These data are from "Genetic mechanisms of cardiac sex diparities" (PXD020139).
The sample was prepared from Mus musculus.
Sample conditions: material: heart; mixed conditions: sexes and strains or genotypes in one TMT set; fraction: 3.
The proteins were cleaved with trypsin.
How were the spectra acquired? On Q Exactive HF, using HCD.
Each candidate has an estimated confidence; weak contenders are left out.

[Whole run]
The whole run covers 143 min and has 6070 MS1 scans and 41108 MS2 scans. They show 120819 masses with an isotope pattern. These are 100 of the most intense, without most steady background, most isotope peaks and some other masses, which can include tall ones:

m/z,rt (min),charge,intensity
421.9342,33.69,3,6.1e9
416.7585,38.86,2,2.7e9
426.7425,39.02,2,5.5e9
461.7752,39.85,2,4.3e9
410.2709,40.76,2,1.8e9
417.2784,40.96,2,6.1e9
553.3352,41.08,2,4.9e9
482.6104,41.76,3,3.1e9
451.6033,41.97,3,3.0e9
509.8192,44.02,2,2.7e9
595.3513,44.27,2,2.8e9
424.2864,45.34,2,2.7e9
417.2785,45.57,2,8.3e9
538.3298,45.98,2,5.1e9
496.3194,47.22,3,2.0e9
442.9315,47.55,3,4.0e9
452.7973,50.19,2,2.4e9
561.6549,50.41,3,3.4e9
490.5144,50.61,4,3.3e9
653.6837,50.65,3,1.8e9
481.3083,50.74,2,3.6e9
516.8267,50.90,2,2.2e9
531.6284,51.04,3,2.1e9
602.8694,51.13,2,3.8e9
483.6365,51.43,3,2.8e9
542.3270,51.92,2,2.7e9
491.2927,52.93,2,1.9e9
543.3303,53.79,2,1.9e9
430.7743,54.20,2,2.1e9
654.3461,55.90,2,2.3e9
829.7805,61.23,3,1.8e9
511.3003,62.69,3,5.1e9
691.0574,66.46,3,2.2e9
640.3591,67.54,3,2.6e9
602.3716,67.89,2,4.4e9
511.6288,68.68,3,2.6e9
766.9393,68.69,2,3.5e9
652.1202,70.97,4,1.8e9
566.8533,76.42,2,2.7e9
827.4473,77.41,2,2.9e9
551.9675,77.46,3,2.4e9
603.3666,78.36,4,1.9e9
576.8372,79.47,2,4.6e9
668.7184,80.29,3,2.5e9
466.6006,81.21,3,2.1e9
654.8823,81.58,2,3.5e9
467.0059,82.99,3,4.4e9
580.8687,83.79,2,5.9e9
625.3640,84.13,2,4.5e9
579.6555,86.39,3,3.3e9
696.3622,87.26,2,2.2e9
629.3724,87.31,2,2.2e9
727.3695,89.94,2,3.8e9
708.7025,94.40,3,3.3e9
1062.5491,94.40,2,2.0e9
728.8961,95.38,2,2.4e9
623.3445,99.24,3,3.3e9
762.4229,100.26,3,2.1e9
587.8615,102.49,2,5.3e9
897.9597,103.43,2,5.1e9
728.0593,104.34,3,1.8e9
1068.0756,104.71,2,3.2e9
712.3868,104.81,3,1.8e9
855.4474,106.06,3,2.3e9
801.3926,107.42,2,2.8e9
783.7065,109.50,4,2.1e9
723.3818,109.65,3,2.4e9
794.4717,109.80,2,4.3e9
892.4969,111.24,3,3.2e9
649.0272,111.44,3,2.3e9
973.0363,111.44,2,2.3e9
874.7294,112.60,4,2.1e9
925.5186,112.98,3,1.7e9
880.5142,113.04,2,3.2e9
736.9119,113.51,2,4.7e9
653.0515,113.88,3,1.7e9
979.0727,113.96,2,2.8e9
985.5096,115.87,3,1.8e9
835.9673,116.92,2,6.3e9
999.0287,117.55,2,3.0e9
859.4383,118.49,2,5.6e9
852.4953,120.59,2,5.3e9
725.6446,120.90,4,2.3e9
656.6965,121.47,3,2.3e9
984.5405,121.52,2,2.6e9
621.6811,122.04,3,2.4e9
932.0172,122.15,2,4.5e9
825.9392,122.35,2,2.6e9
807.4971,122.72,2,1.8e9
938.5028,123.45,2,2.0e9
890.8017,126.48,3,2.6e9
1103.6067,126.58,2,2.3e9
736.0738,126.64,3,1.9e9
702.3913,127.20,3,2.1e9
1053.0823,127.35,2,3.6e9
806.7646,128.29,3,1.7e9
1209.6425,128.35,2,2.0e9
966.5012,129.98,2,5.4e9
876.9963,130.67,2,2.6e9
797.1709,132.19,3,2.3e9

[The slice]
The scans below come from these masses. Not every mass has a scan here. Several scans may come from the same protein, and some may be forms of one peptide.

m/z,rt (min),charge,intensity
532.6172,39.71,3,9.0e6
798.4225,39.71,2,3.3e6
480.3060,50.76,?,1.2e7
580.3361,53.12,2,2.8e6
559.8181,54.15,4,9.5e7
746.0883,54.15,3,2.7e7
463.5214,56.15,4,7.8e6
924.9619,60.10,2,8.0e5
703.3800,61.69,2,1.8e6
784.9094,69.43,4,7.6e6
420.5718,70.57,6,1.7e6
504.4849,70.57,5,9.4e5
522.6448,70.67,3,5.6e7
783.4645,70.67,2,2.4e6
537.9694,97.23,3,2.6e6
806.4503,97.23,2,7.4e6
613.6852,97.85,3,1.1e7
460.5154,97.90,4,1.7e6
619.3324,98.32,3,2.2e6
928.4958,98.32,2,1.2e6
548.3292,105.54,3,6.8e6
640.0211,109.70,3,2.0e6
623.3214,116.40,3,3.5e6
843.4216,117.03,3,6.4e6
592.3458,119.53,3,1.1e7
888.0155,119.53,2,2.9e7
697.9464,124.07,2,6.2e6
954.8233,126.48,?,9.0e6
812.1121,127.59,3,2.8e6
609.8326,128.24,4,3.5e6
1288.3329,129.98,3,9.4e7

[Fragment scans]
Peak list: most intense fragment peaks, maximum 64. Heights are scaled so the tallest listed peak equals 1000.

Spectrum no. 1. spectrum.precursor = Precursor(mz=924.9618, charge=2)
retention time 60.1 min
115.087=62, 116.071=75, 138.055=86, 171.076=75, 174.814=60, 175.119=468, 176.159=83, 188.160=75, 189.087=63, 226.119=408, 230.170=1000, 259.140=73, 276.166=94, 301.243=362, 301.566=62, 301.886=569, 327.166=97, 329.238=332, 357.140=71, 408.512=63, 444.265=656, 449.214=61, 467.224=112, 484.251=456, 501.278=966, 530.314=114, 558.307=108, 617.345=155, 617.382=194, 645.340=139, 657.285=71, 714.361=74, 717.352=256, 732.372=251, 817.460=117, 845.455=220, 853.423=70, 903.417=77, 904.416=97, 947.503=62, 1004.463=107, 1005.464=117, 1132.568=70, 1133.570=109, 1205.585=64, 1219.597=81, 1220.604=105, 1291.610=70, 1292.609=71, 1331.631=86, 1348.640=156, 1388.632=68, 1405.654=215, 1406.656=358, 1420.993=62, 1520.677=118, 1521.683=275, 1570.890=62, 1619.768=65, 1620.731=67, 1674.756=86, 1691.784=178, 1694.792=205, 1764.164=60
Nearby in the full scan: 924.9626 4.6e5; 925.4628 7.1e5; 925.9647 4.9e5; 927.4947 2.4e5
Ranking:
1. [TMT6plex]-VDNSSLTGESEPQTR (prob. 99%)
Protein: Sodium/potassium-transporting ATPase subunit alpha-1 (Atp1a1, Q8VDN2) (or a close relative)
Fragment annotation: {"y1": 175.119, "int(PQ)": 226.119, "intact tag": 230.170, "y2-NH3": 259.140, "y2": 276.166, "a1": 301.243, "int(PQT)": 327.166, "b1": 329.238, "b2": 444.265, "y4-NH3": 484.251, "y4": 501.278, "a3": 530.314, "b3": 558.307, "a4": 617.345, "b4": 645.340, "b5-H2O": 714.361, "y6": 717.352, "b5": 732.372, "a6": 817.460, "b6": 845.455, "y8": 903.417, "y9": 1004.463, "y9 M+1": 1005.464, "b9": 1132.568, "b10": 1219.597, "b10 M+1": 1220.604, "y12": 1291.610, "y12 M+1": 1292.609, "b11": 1348.640, "y13-NH3": 1388.632, "y13": 1405.654, "y13 M+1": 1406.656, "y14": 1520.677}

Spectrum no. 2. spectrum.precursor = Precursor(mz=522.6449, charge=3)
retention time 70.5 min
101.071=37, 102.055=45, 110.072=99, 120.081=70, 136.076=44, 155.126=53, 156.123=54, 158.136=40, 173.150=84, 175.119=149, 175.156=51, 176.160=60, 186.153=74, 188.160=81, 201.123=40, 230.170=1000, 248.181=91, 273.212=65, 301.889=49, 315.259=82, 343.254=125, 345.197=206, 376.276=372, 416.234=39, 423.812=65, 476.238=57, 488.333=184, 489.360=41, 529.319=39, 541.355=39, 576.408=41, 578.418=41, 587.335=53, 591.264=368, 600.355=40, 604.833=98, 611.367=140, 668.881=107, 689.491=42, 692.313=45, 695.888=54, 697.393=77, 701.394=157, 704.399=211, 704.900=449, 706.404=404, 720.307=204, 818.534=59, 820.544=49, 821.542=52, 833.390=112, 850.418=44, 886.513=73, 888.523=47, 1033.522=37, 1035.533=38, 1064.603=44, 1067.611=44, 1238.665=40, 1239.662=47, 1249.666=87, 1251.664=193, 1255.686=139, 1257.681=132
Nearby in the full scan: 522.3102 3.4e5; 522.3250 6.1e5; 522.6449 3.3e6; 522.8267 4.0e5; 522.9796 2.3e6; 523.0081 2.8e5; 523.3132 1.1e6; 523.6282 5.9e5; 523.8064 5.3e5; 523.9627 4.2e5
Ranking:
1. [TMT6plex]-DMDELK[TMT6plex]K[TMT6plex] (prob. 99%)
Protein: Sodium/potassium-transporting ATPase subunit alpha-1 (Atp1a1, Q8VDN2)
Fragment annotation: {"imm(E)": 102.055, "intact tag": 230.170, "b1": 345.197, "y1": 376.276, "y3²⁺": 423.812, "b2": 476.238, "y4²⁺": 488.333, "b3": 591.264, "y6²⁺": 611.367, "a4": 692.313, "b4": 720.307, "b5": 833.390}

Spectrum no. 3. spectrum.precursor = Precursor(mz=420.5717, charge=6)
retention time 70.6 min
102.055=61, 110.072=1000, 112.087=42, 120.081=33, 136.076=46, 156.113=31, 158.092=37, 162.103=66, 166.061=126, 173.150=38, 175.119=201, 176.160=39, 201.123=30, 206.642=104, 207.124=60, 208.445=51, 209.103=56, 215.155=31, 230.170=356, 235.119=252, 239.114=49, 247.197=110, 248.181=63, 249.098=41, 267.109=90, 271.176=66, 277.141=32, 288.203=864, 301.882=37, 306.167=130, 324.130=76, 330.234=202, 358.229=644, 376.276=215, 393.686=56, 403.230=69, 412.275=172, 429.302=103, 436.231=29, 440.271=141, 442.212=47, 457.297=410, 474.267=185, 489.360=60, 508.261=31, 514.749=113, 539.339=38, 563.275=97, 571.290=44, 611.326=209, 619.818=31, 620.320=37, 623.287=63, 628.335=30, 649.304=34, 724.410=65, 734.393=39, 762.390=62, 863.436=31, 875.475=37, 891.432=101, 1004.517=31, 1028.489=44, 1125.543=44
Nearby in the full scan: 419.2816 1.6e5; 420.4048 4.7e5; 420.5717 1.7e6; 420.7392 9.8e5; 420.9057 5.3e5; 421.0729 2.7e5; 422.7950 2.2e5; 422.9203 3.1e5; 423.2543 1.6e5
Ranking:
1. [TMT6plex]-QVVPHEHRPEIELLHADLR as its M+1 isotope (prob. 90%)
Protein: Laminin subunit alpha-5 (Lama5, Q61001)
Fragment annotation: {"imm(E)": 102.055, "imm(H)": 110.072, "imm(R-NH3)": 112.087, "y1-NH3": 158.092, "y1": 175.119, "int(PH-CO)": 207.124, "int(HA)": 209.103, "intact tag": 230.170, "int(PH)": 235.119, "int(HE-CO)": 239.114, "int(HE-H2O)": 249.098, "int(HE)": 267.109, "y2-NH3": 271.176, "y2": 288.203, "y5²⁺": 306.167, "int(HAD)": 324.130, "a1": 330.234, "b1": 358.229, "y3": 403.230, "a2": 429.302, "b2-NH3": 440.271, "b2": 457.297, "y4": 474.267, "b3-NH3": 539.339, "y5": 611.326, "y6": 724.410}

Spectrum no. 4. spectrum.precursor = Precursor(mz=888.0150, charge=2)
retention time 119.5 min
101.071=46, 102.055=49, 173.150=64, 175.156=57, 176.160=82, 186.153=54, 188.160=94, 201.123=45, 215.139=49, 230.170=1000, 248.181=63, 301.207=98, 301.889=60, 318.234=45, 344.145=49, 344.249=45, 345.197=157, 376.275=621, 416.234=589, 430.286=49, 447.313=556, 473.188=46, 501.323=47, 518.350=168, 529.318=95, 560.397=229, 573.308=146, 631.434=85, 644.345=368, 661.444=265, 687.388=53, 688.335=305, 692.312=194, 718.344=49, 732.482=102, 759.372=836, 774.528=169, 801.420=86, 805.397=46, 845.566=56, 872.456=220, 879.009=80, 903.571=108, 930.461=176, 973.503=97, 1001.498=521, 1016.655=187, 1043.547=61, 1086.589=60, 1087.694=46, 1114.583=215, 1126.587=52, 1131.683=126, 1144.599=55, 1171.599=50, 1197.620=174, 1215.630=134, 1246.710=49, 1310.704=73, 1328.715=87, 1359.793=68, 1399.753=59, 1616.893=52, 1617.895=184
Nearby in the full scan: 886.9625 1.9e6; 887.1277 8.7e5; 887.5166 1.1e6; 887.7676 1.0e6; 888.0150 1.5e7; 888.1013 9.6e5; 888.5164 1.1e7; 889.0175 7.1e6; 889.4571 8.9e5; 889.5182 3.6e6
Ranking:
1. [TMT6plex]-DIDDLELTLAK[TMT6plex]A (prob. 99%)
Protein: Myosin-7B (Myh7b, A2AQP0)
Fragment annotation: {"imm(E)": 102.055, "intact tag": 230.170, "int(IDD)": 344.145, "b1": 345.197, "a2": 430.286, "y2": 447.313, "int(DDLE)": 473.188, "y3-NH3": 501.323, "y3": 518.350, "b3": 573.308, "y4": 631.434, "b4": 688.335, "y5": 732.482, "b5": 801.420, "y6": 845.566, "precursor-H2O²⁺": 879.009, "b6": 930.461, "b7": 1043.547, "y8": 1087.694, "b8-H2O": 1126.587, "b8": 1144.599, "b10-H2O": 1310.704, "b10": 1328.715}

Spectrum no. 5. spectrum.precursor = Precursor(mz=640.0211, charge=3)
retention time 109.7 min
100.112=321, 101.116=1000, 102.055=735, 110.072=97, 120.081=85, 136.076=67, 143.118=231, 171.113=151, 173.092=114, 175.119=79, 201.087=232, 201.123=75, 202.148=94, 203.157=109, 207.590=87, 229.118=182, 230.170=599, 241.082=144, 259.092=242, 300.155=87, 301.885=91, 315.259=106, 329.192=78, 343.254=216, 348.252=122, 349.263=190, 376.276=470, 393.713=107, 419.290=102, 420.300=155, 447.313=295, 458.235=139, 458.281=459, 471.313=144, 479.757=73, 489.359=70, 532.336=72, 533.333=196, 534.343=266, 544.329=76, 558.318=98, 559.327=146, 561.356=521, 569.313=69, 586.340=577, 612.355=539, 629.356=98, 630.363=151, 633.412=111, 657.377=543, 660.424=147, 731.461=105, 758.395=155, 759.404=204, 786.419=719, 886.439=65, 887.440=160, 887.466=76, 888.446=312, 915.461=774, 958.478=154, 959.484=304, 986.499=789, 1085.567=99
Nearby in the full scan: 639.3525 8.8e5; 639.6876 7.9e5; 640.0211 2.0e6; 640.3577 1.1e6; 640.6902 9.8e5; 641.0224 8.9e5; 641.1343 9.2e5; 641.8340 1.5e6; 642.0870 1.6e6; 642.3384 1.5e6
Ranking:
1. [TMT6plex]-LQEAEEGVEAANAK[TMT6plex] as its M+1 isotope (prob. 99%)
Protein: Myosin-7B (Myh7b, A2AQP0)
Fragment annotation: {"imm(E)": 102.055, "intact tag": 230.170, "a1": 315.259, "b1": 343.254, "y1": 376.276, "y2": 447.313, "b2": 471.313, "y3-NH3": 544.329, "y3": 561.356, "b7": 986.499, "b8": 1085.567}

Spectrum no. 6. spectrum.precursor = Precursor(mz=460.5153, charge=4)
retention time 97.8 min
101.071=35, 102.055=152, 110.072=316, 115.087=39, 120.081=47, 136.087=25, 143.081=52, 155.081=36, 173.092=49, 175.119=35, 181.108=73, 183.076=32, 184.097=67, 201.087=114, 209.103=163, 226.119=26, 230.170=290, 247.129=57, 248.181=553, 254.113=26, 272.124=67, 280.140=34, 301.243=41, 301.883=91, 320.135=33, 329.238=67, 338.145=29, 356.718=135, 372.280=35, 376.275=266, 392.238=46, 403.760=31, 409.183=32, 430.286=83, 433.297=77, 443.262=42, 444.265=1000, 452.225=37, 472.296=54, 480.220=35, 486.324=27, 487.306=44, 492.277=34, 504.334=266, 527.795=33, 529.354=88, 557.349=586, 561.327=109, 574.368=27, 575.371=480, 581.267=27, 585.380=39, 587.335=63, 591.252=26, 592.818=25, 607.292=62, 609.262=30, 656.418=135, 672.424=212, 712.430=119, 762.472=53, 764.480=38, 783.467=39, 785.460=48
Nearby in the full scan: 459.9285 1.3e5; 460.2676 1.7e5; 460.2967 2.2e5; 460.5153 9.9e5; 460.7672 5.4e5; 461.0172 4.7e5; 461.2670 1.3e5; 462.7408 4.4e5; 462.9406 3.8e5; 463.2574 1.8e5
Ranking:
1. [TMT6plex]-VDLVEAAEAHAQK[TMT6plex] (prob. 99%)
Protein: Laminin subunit alpha-5 (Lama5, Q61001)
Fragment annotation: {"imm(Q)": 101.071, "imm(E)": 102.055, "imm(H)": 110.072, "int(AA-CO)": 115.087, "int(AA)": 143.081, "int(EA-CO)": 173.092, "int(AH-CO)": 181.108, "int(EA-H2O)": 183.076, "int(EA)": 201.087, "int(AH)": 209.103, "intact tag": 230.170, "int(EAA-H2O)": 254.113, "int(EAA)": 272.124, "int(AHA)": 280.140, "a1": 301.243, "int(EAH-H2O)": 320.135, "b1": 329.238, "int(EAH)": 338.145, "y4²⁺": 356.718, "y1": 376.275, "y5²⁺": 392.238, "int(AEAH)": 409.183, "b2": 444.265, "y2-H2O": 486.324, "y2-NH3": 487.306, "y7²⁺": 492.277, "y2": 504.334, "y8²⁺": 527.795, "a3": 529.354, "b3": 557.349, "y3": 575.371, "b4": 656.418, "y4": 712.430, "y5": 783.467, "b5": 785.460}

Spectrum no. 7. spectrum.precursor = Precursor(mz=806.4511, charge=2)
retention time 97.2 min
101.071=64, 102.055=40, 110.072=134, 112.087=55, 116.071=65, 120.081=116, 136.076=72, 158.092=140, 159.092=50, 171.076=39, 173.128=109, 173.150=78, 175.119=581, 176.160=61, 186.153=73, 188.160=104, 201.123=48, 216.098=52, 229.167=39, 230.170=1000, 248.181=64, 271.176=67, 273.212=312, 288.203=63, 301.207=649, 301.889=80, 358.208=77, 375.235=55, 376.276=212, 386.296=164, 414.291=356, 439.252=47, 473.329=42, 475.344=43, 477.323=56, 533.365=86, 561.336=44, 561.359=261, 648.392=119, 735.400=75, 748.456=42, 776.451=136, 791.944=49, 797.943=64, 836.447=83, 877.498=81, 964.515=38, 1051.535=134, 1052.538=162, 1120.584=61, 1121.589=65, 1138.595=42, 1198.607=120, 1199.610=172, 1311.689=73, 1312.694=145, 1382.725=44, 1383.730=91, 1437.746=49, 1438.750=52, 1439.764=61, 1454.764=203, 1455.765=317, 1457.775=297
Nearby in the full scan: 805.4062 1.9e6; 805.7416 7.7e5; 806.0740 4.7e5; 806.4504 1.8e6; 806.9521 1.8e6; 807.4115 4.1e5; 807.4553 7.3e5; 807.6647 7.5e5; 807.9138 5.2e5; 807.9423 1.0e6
Ranking:
1. [TMT6plex]-ALFSQTSSSVSLR (prob. 99%)
Protein: Laminin subunit alpha-5 (Lama5, Q61001)
Fragment annotation: {"imm(Q)": 101.071, "imm(R-NH3)": 112.087, "imm(F)": 120.081, "y1-NH3": 158.092, "int(SL-CO)": 173.128, "y1": 175.119, "int(SL)": 201.123, "int(SQ)": 216.098, "intact tag": 230.170, "y2-NH3": 271.176, "a1": 273.212, "y2": 288.203, "b1": 301.207, "y3-NH3": 358.208, "y3": 375.235, "a2": 386.296, "b2": 414.291, "a3": 533.365, "y5": 561.336, "b3": 561.359, "b4": 648.392, "y7": 735.400, "a5": 748.456, "b5": 776.451, "precursor-NH3²⁺": 797.943, "y8": 836.447, "b6": 877.498, "y10": 1051.535, "y10 M+1": 1052.538, "b9-H2O": 1120.584, "b9-H2O M+1": 1121.589, "b9": 1138.595, "y11": 1198.607, "y11 M+1": 1199.610, "y12": 1311.689}

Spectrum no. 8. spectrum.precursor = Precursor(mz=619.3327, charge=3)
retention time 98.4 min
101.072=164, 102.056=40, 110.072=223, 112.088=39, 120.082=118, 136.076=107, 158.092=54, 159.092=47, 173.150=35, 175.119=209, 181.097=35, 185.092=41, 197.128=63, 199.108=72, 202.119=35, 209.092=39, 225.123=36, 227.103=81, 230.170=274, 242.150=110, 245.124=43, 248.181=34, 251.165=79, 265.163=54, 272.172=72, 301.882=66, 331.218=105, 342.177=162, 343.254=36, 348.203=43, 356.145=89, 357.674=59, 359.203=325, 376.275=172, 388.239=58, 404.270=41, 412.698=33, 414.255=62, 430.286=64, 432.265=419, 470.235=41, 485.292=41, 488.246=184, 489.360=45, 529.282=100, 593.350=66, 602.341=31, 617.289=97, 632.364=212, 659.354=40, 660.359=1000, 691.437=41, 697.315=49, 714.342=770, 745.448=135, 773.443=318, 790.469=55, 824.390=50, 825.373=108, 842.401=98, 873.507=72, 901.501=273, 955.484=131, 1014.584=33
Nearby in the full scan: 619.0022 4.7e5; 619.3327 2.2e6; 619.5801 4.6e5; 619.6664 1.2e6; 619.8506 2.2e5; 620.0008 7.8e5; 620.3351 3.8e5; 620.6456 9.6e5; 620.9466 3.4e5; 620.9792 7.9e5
Ranking:
1. [TMT6plex]-TTPMLQLQPEEPSR (prob. 99%)
Protein: Laminin subunit alpha-5 (Lama5, Q61001)
Fragment annotation: {"imm(Q)": 101.072, "imm(E)": 102.056, "imm(R-NH3)": 112.088, "y1-NH3": 158.092, "y1": 175.119, "int(TP-H2O)": 181.097, "int(PS)": 185.092, "int(TP)": 199.108, "int(PE-H2O)": 209.092, "int(PE)": 227.103, "intact tag": 230.170, "int(LQ)": 242.150, "y2-NH3": 245.124, "b1": 331.218, "y3-NH3": 342.177, "int(PEE)": 356.145, "y6²⁺": 357.674, "y3": 359.203, "a2": 404.270, "y7-H2O²⁺": 412.698, "b2-H2O": 414.255, "b2": 432.265, "y4-H2O": 470.235, "y4": 488.246, "y5": 617.289, "a4": 632.364, "b4": 660.359, "y6-NH3": 697.315, "y6": 714.342, "a5": 745.448, "b5": 773.443, "y7-H2O": 824.390, "y7-NH3": 825.373, "y7": 842.401, "a6": 873.507, "b6": 901.501, "y8": 955.484, "b7": 1014.584}

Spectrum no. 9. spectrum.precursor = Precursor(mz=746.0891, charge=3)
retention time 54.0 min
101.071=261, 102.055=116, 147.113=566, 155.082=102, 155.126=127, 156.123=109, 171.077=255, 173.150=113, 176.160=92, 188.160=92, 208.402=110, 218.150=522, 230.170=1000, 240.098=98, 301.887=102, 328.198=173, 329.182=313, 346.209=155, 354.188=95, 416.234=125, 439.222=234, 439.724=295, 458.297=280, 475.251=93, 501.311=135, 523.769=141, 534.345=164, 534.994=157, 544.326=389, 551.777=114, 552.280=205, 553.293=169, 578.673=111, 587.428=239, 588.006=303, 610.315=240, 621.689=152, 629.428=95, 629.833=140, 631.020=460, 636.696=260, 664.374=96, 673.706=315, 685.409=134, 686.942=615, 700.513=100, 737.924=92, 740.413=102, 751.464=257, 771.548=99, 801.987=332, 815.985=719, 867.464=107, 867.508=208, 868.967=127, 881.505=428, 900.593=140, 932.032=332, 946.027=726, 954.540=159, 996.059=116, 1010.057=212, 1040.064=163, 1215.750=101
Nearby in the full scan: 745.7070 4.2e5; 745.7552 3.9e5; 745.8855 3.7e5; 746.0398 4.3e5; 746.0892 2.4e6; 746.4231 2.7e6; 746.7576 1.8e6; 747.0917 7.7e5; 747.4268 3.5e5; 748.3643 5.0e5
Ranking:
1. [TMT6plex]-K[TMT6plex]LAEK[TMT6plex]DEECTNLR (prob. 99%)
Protein: Myosin-7B (Myh7b, A2AQP0)
Fragment annotation: {"imm(E)": 102.055, "intact tag": 230.170, "b1": 587.428, "b5²⁺": 629.428, "b6²⁺": 686.942, "b2": 700.513, "precursor-NH3³⁺": 740.413, "b7²⁺": 751.464, "b3": 771.548, "b8²⁺": 815.985, "b4": 900.593}

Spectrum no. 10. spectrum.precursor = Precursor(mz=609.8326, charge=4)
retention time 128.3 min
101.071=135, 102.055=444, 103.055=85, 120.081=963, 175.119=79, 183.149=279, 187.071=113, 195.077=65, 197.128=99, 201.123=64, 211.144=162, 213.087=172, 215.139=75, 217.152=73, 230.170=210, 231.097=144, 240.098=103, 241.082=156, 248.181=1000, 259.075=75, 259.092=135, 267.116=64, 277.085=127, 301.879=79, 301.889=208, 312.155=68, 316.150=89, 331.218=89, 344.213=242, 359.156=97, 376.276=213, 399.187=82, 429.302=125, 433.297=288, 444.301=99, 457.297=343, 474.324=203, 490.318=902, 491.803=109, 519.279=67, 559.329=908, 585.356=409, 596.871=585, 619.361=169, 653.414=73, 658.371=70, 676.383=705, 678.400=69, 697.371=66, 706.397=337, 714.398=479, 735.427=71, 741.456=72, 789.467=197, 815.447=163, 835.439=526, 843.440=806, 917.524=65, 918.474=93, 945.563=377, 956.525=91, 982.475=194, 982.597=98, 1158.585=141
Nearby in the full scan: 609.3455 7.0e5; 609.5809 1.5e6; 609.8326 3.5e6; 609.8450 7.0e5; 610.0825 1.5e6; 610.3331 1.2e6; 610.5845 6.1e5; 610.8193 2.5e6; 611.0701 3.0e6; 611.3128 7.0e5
Ranking:
1. [TMT6plex]-NLQEEISDLTDQVSLSGK[TMT6plex] as its M+2 isotope (prob. 85%)
2. [TMT6plex]-NLQEEISDLTDQ[Deamidated]VSLSGK[TMT6plex] as its M+1 isotope (prob. 10%)
The 1 Da shift has two readings: isotope or deamidation.
Protein: Myosin-7B (Myh7b, A2AQP0)
Fragment annotation for the leading candidate: {"imm(Q)": 101.071, "imm(E)": 102.055, "y2²⁺": 217.152, "intact tag": 230.170, "int(ISD)": 316.150, "b1": 344.213, "y1": 376.276, "a2": 429.302, "y2": 433.297, "b2": 457.297, "b3": 585.356, "b4-NH3": 697.371, "b4": 714.398, "a5": 815.447, "b5": 843.440, "b6": 956.525, "b8": 1158.585}

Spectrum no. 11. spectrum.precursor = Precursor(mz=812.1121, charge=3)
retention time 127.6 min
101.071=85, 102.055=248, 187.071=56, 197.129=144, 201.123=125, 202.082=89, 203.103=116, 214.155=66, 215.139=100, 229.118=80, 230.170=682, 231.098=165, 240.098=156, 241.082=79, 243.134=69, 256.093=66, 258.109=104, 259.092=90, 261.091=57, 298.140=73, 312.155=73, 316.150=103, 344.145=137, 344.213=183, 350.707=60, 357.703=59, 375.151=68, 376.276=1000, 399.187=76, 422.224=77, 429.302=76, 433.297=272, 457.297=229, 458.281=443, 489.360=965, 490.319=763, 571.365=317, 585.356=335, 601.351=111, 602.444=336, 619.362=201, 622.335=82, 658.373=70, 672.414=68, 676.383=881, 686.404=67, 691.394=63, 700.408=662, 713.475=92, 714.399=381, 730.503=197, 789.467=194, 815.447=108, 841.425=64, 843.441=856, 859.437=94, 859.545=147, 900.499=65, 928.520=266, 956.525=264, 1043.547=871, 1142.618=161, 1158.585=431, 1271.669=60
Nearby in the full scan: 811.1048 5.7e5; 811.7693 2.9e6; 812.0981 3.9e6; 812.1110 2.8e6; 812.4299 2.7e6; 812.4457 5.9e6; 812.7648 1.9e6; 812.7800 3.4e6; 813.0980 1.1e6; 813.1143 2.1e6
Ranking:
1. [TMT6plex]-NLQEEISDLTDQVSLSGK[TMT6plex] (prob. 99%)
Protein: Myosin-7B (Myh7b, A2AQP0)
Fragment annotation: {"imm(Q)": 101.071, "imm(E)": 102.055, "intact tag": 230.170, "int(ISD-H2O)": 298.140, "int(ISD)": 316.150, "b1": 344.213, "y1": 376.276, "a2": 429.302, "y2": 433.297, "b2": 457.297, "b3": 585.356, "a4": 686.404, "b4": 714.399, "a5": 815.447, "b5": 843.441, "b6": 956.525, "b8": 1158.585, "b9": 1271.669}

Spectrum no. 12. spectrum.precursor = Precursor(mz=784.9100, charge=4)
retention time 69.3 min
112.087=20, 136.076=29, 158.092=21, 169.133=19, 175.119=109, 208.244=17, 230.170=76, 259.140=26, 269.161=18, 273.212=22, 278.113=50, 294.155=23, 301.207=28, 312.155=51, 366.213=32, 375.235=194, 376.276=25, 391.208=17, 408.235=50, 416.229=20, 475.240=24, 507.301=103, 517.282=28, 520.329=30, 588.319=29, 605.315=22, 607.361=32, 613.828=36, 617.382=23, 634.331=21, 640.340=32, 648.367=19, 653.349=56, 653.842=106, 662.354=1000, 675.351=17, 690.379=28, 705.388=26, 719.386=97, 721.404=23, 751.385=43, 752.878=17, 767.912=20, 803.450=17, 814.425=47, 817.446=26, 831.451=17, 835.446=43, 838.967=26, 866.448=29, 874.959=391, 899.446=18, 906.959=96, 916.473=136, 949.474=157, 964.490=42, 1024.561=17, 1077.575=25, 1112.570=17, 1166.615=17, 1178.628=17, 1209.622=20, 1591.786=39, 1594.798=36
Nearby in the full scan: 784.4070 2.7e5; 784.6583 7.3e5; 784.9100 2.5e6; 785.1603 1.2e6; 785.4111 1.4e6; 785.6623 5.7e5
Ranking: no peptide assigned

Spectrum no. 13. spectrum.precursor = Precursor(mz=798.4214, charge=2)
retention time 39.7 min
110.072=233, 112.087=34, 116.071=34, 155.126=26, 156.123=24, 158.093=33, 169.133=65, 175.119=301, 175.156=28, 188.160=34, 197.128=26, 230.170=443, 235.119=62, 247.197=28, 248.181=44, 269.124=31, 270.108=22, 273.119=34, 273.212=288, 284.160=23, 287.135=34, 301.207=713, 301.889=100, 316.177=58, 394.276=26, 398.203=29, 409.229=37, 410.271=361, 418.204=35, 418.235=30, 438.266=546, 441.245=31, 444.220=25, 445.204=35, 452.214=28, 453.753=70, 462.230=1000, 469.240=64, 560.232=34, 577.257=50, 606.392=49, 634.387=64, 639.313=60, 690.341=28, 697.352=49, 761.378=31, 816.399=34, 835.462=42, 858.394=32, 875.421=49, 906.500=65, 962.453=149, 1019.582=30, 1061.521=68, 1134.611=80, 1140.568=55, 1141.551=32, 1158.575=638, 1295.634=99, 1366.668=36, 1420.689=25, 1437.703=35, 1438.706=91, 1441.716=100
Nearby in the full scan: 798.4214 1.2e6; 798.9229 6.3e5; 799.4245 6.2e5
Ranking:
1. [TMT6plex]-AHPVSNAIDGTER (prob. 99%)
Protein: Laminin subunit alpha-5 (Lama5, Q61001)
Fragment annotation: {"imm(H)": 110.072, "imm(R-NH3)": 112.087, "y1-NH3": 158.093, "int(PV-CO)": 169.133, "y1": 175.119, "int(PV)": 197.128, "intact tag": 230.170, "int(HP)": 235.119, "int(SNA)": 273.119, "a1": 273.212, "int(PVS)": 284.160, "y2-NH3": 287.135, "b1": 301.207, "int(PVSN)": 398.203, "b6-H2O²⁺": 409.229, "a2": 410.271, "b6²⁺": 418.235, "b2": 438.266, "y4-H2O": 444.220, "y4-NH3": 445.204, "b7²⁺": 453.753, "y4": 462.230, "int(PVSNA)": 469.240, "y5-NH3": 560.232, "y5": 577.257, "a4": 606.392, "b4": 634.387, "y12-H2O²⁺": 639.313, "y6": 690.341, "y7": 761.378, "b6": 835.462, "y8-NH3": 858.394, "y8": 875.421, "b7": 906.500, "y9": 962.453, "b8": 1019.582, "y10": 1061.521, "b9": 1134.611, "y11-H2O": 1140.568, "y11-NH3": 1141.551, "y11": 1158.575, "y12": 1295.634}

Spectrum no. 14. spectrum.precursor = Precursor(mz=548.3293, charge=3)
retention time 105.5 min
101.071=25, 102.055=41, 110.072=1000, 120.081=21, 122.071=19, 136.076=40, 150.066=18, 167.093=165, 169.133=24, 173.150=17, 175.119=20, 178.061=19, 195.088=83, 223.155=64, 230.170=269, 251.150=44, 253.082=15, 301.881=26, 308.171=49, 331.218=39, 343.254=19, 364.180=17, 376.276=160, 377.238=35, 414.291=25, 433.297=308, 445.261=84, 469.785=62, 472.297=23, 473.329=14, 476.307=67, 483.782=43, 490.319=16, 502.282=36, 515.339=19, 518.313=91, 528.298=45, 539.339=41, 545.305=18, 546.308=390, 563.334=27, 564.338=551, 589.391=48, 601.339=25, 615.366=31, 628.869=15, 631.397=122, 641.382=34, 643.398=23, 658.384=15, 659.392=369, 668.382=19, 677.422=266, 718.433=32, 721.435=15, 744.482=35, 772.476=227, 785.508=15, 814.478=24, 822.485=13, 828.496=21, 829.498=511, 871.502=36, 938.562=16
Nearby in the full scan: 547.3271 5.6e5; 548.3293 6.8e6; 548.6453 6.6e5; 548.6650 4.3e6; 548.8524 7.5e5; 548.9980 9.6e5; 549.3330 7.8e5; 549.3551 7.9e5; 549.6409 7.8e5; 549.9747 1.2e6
Ranking:
1. [TMT6plex]-TNTLLGHLMGK[TMT6plex] (prob. 99%)
Protein: Laminin subunit alpha-5 (Lama5, Q61001)
Fragment annotation: {"imm(H)": 110.072, "int(GH-CO)": 167.093, "int(GH)": 195.088, "int(HL-CO)": 223.155, "intact tag": 230.170, "int(HL)": 251.150, "int(LGH)": 308.171, "b1": 331.218, "y1": 376.276, "y2": 433.297, "b2": 445.261, "b7²⁺": 483.782, "a3": 518.313, "b3-H2O": 528.298, "b3": 546.308, "y3": 564.338, "a4": 631.397, "b4-H2O": 641.382, "b4": 659.392, "y4": 677.422, "a5": 744.482, "b5": 772.476, "y5": 814.478, "b6": 829.498, "y6": 871.502}

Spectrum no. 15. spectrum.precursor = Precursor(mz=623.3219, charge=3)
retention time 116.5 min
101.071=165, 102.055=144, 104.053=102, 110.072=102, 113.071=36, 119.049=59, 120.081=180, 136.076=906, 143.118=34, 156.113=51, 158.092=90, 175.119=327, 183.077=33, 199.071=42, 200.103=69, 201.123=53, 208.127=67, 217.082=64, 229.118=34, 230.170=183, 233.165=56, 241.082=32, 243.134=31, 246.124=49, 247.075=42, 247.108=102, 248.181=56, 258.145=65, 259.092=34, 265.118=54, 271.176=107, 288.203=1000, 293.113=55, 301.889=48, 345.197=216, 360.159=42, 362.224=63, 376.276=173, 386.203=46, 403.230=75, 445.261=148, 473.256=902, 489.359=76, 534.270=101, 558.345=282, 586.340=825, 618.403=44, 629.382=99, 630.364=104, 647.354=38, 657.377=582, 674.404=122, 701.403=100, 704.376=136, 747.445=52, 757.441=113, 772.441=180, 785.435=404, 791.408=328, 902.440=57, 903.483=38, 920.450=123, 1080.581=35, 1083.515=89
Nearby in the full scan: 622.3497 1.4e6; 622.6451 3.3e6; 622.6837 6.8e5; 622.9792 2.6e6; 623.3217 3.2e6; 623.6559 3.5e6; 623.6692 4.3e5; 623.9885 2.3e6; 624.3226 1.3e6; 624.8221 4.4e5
Ranking:
1. [TMT6plex]-DQLAQYESGLMDLR (prob. 99%)
Protein: Laminin subunit alpha-5 (Lama5, Q61001)
Fragment annotation: {"imm(Q)": 101.071, "imm(E)": 102.055, "imm(M)": 104.053, "imm(Y)": 136.076, "y1-NH3": 158.092, "y1": 175.119, "int(ES-H2O)": 199.071, "int(AQ)": 200.103, "int(DL-CO)": 201.123, "int(ES)": 217.082, "int(DL)": 229.118, "intact tag": 230.170, "int(MD)": 247.075, "int(SGL)": 258.145, "int(YE-CO)": 265.118, "y2-NH3": 271.176, "y2": 288.203, "int(YE)": 293.113, "b1": 345.197, "int(LMD)": 360.159, "y3-NH3": 386.203, "y3": 403.230, "a2": 445.261, "b2": 473.256, "y4": 534.270, "a3": 558.345, "b3": 586.340, "a4": 629.382, "y5": 647.354, "b4": 657.377, "y6": 704.376, "a5": 757.441, "b5": 785.435, "y7": 791.408, "y8-H2O": 902.440, "y8": 920.450, "y9": 1083.515}

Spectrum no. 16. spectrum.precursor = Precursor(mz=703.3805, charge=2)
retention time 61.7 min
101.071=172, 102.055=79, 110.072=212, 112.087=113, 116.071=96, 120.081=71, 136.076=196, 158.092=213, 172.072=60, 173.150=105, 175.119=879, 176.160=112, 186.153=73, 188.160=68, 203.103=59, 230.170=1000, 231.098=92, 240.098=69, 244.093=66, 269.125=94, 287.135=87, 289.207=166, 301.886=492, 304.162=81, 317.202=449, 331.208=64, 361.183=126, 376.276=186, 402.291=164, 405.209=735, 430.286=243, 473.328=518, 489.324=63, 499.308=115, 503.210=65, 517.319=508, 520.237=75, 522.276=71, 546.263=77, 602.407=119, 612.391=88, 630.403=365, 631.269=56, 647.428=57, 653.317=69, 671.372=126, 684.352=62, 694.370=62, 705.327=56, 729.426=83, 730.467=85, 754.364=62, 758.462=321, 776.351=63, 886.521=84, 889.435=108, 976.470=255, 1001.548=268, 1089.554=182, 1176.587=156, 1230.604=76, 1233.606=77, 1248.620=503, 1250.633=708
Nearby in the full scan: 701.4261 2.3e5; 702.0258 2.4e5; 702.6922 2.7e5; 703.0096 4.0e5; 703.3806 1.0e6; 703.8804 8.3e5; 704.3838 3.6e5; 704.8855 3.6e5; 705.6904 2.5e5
Ranking:
1. [TMT6plex]-SISLQQDTER (prob. 99%)
Protein: Laminin subunit alpha-5 (Lama5, Q61001)
Fragment annotation: {"imm(Q)": 101.071, "imm(E)": 102.055, "imm(R-NH3)": 112.087, "y1-NH3": 158.092, "y1": 175.119, "int(TE-CO)": 203.103, "intact tag": 230.170, "int(TE)": 231.098, "int(QD)": 244.093, "y2-NH3": 287.135, "a1": 289.207, "y2": 304.162, "b1": 317.202, "a2": 402.291, "y3": 405.209, "b2": 430.286, "a3": 489.324, "b3-H2O": 499.308, "y4-NH3": 503.210, "b3": 517.319, "y4": 520.237, "a4": 602.407, "b4-H2O": 612.391, "b4": 630.403, "y5-NH3": 631.269, "precursor-H2O²⁺": 694.370, "a5": 730.467, "b5": 758.462, "y6": 776.351, "b6": 886.521, "y7": 889.435, "y8": 976.470, "b7": 1001.548, "y9": 1089.554}

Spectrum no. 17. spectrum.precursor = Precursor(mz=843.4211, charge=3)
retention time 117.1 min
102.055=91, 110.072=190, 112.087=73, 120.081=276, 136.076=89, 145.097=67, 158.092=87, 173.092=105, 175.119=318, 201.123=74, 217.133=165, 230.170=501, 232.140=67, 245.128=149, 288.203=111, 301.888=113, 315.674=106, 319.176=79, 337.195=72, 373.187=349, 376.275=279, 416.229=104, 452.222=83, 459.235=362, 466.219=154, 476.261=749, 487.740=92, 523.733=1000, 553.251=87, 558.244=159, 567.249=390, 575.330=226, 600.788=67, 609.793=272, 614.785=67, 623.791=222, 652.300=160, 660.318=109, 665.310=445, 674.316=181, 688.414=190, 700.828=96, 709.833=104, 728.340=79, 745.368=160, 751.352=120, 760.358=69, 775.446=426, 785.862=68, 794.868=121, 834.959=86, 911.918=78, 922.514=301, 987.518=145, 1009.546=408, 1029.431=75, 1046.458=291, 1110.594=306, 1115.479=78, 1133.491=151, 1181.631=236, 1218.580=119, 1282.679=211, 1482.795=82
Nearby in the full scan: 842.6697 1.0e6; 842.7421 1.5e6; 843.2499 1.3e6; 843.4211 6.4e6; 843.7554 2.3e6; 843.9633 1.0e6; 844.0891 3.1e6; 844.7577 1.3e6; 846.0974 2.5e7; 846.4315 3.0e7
Ranking:
1. [TMT6plex]-ERDDGEDSLTATSFSLVPFGR (prob. 99%)
Protein: Myeloid leukemia factor 1 (Mlf1, Q8JZS2)
Fragment annotation: {"imm(E)": 102.055, "imm(R-NH3)": 112.087, "imm(F)": 120.081, "int(TA-CO)": 145.097, "y1-NH3": 158.092, "int(TA)": 173.092, "y1": 175.119, "int(SL)": 201.123, "int(PF-CO)": 217.133, "intact tag": 230.170, "y2": 232.140, "int(PF)": 245.128, "b3²⁺": 315.674, "b4²⁺": 373.187, "y4-NH3": 459.235, "b6²⁺": 466.219, "y4": 476.261, "b7²⁺": 523.733, "b8-H2O²⁺": 558.244, "b8²⁺": 567.249, "y5": 575.330, "b9-H2O²⁺": 614.785, "b9²⁺": 623.791, "b10-H2O²⁺": 665.310, "b10²⁺": 674.316, "y6": 688.414, "b11-H2O²⁺": 700.828, "b11²⁺": 709.833, "b4-NH3": 728.340, "b4": 745.368, "b12-H2O²⁺": 751.352, "b12²⁺": 760.358, "y7": 775.446, "b13-H2O²⁺": 794.868, "b15-H2O²⁺": 911.918, "y8": 922.514, "y9": 1009.546, "b7-NH3": 1029.431, "b7": 1046.458, "y10": 1110.594, "b8-H2O": 1115.479, "b8": 1133.491, "y11": 1181.631, "y12": 1282.679, "y14": 1482.795}

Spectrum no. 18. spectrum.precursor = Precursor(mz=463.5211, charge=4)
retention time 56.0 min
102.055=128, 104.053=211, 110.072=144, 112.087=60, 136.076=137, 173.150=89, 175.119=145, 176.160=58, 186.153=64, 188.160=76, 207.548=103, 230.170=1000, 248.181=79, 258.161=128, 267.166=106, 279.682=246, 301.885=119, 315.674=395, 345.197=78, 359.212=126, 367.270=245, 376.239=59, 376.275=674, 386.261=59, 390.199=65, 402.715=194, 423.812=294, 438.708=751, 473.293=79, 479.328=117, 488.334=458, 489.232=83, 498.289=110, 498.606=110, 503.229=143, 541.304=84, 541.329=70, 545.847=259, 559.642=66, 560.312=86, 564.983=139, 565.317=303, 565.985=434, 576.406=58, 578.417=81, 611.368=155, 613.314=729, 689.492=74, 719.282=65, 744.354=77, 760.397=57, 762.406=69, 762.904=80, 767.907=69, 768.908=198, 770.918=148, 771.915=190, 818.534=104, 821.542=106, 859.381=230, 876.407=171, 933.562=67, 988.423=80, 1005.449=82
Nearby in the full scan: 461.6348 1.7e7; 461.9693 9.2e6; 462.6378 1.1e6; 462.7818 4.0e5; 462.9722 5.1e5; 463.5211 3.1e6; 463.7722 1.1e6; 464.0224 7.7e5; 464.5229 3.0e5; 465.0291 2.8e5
Relative to scan 2, the neutral mass is about 285.14 Da heavier. The peaks in common include that scan's y1, y3²⁺, y4²⁺ and y6²⁺. Shifted by that mass: that scan's b3 to 876.407 (b5 here), b4 to 1005.449 (b6 here).
Ranking:
1. [TMT6plex]-ERDMDELK[TMT6plex]K[TMT6plex] (prob. 99%)
Protein: Sodium/potassium-transporting ATPase subunit alpha-1 (Atp1a1, Q8VDN2)
Fragment annotation: {"imm(E)": 102.055, "imm(M)": 104.053, "imm(R-NH3)": 112.087, "intact tag": 230.170, "b2²⁺": 258.161, "b3²⁺": 315.674, "b1": 359.212, "y2²⁺": 367.270, "y1": 376.275, "y3²⁺": 423.812, "b5²⁺": 438.708, "y4-H2O²⁺": 479.328, "y4²⁺": 488.334, "y8³⁺": 498.289, "b6²⁺": 503.229, "y5²⁺": 545.847, "y6²⁺": 611.368, "b3-NH3": 613.314, "b4-NH3": 744.354, "b5-NH3": 859.381, "b5": 876.407, "b6-NH3": 988.423, "b6": 1005.449}

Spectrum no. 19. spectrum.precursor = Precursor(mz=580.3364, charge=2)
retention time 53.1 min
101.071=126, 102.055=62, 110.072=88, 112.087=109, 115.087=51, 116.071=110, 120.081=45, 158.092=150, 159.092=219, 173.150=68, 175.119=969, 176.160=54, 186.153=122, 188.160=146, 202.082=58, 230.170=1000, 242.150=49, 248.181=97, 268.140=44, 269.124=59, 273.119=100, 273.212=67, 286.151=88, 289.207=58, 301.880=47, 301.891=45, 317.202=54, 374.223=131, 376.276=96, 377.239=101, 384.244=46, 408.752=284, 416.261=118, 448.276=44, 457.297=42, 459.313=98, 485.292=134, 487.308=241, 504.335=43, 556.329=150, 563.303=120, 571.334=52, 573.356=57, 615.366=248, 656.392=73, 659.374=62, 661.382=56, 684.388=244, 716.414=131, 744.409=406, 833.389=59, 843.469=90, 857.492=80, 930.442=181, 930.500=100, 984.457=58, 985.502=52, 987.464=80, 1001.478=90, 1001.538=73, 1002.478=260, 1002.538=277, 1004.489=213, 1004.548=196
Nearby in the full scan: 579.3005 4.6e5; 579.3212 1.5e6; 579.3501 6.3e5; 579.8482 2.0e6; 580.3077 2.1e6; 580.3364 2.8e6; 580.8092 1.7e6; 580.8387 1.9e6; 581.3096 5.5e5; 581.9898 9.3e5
Ranking:
1. [TMT6plex]-SGIQELQR (prob. 99%)
Protein: Myeloid leukemia factor 1 (Mlf1, Q8JZS2)
Fragment annotation: {"imm(Q)": 101.071, "imm(E)": 102.055, "imm(R-NH3)": 112.087, "y1-NH3": 158.092, "y1": 175.119, "intact tag": 230.170, "y2-NH3": 286.151, "a1": 289.207, "b1": 317.202, "b2": 374.223, "y3": 416.261, "a3": 459.313, "b3": 487.308, "precursor-H2O²⁺": 571.334, "b4": 615.366, "a5": 716.414, "b5": 744.409, "y7": 843.469, "b6": 857.492}

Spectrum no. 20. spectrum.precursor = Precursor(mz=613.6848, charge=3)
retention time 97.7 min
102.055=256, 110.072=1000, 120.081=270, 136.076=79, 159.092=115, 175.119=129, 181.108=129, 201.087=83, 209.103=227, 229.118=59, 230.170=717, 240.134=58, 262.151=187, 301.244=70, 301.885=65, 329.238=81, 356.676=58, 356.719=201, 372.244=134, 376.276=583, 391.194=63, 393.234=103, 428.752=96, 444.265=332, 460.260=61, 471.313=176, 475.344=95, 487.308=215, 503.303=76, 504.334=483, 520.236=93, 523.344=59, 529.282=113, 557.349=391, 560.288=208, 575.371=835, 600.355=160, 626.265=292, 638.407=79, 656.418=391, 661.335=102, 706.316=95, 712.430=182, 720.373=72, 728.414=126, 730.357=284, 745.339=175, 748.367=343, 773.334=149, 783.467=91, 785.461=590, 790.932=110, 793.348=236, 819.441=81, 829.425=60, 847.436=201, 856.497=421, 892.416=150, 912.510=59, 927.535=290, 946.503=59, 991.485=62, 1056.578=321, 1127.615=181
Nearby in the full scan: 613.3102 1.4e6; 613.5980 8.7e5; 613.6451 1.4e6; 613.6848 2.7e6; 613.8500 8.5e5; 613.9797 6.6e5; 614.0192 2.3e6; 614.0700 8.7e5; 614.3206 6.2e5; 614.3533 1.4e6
The same neutral mass as scan 6, in a different charge state and at about the same time. Shared peaks include scan 6's b4, b5, y1, y2, y3, y4, y4²⁺ and y5.
Ranking:
1. [TMT6plex]-VDLVEAAEAHAQK[TMT6plex] (prob. 99%)
Protein: Laminin subunit alpha-5 (Lama5, Q61001)
Fragment annotation: {"imm(E)": 102.055, "imm(H)": 110.072, "int(AH-CO)": 181.108, "int(EA)": 201.087, "int(AH)": 209.103, "int(DL)": 229.118, "intact tag": 230.170, "a1": 301.244, "b1": 329.238, "y4²⁺": 356.719, "y1": 376.276, "b2": 444.265, "y2-NH3": 487.308, "y2": 504.334, "b3": 557.349, "y3": 575.371, "b4-H2O": 638.407, "b4": 656.418, "y4": 712.430, "y5": 783.467, "b5": 785.461, "b6": 856.497, "y6": 912.510, "b7": 927.535, "b8": 1056.578, "b9": 1127.615}

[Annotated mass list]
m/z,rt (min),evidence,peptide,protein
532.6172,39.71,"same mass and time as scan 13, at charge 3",[TMT6plex]-AHPVSNAIDGTER,Lama5
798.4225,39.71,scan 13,[TMT6plex]-AHPVSNAIDGTER,Lama5
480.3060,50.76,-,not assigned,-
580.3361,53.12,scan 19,[TMT6plex]-SGIQELQR,Mlf1
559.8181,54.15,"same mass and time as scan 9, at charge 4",[TMT6plex]-K[TMT6plex]LAEK[TMT6plex]DEECTNLR,Myh7b
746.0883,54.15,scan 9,[TMT6plex]-K[TMT6plex]LAEK[TMT6plex]DEECTNLR,Myh7b
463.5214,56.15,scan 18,[TMT6plex]-ERDMDELK[TMT6plex]K[TMT6plex],Atp1a1
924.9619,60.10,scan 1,[TMT6plex]-VDNSSLTGESEPQTR,Atp1a1 (or a close relative)
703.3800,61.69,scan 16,[TMT6plex]-SISLQQDTER,Lama5
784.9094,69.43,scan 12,not assigned,-
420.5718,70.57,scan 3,[TMT6plex]-QVVPHEHRPEIELLHADLR as its M+1 isotope,Lama5
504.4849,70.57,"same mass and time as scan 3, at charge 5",[TMT6plex]-QVVPHEHRPEIELLHADLR as its M+1 isotope,Lama5
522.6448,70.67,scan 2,[TMT6plex]-DMDELK[TMT6plex]K[TMT6plex],Atp1a1
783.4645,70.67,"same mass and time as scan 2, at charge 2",[TMT6plex]-DMDELK[TMT6plex]K[TMT6plex],Atp1a1
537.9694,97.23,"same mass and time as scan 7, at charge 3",[TMT6plex]-ALFSQTSSSVSLR,Lama5
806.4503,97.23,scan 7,[TMT6plex]-ALFSQTSSSVSLR,Lama5
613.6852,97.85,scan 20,[TMT6plex]-VDLVEAAEAHAQK[TMT6plex],Lama5
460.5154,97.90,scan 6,[TMT6plex]-VDLVEAAEAHAQK[TMT6plex],Lama5
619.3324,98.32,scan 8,[TMT6plex]-TTPMLQLQPEEPSR,Lama5
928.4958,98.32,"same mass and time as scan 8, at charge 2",[TMT6plex]-TTPMLQLQPEEPSR,Lama5
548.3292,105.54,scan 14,[TMT6plex]-TNTLLGHLMGK[TMT6plex],Lama5
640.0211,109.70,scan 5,[TMT6plex]-LQEAEEGVEAANAK[TMT6plex] as its M+1 isotope,Myh7b
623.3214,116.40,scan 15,[TMT6plex]-DQLAQYESGLMDLR,Lama5
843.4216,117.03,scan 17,[TMT6plex]-ERDDGEDSLTATSFSLVPFGR,Mlf1
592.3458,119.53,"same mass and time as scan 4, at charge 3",[TMT6plex]-DIDDLELTLAK[TMT6plex]A,Myh7b
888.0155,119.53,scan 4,[TMT6plex]-DIDDLELTLAK[TMT6plex]A,Myh7b
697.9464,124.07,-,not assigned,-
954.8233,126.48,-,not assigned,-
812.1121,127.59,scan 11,[TMT6plex]-NLQEEISDLTDQVSLSGK[TMT6plex],Myh7b
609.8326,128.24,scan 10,[TMT6plex]-NLQEEISDLTDQVSLSGK[TMT6plex] as its M+2 isotope,Myh7b
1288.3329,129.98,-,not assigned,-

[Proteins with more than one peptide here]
- Scans 1, 2 and 18: 3 peptides of Sodium/potassium-transporting ATPase subunit alpha-1 (Atp1a1, Q8VDN2). These scans cover residues 29-37 and 213-227 of its 1023 residues. 1 of the peptides could also come from a close relative.
- Scans 3, 6, 7, 8, 13, 14, 15, 16 and 20: 8 peptides of Laminin subunit alpha-5 (Lama5, Q61001). These scans cover residues 119-131, 271-281, 1666-1684, 1798-1810, 2242-2251, 2374-2387, 2484-2496 and 3234-3247 of its 3718 residues.
- Scans 4, 5, 9, 10 and 11: 4 peptides of Myosin-7B (Myh7b, A2AQP0). These scans cover residues 960-971, 1404-1417, 1511-1528 and 1582-1594 of its 1941 residues.
- Scans 17 and 19: 2 peptides of Myeloid leukemia factor 1 (Mlf1, Q8JZS2). These scans cover residues 56-76 and 99-106 of its 282 residues.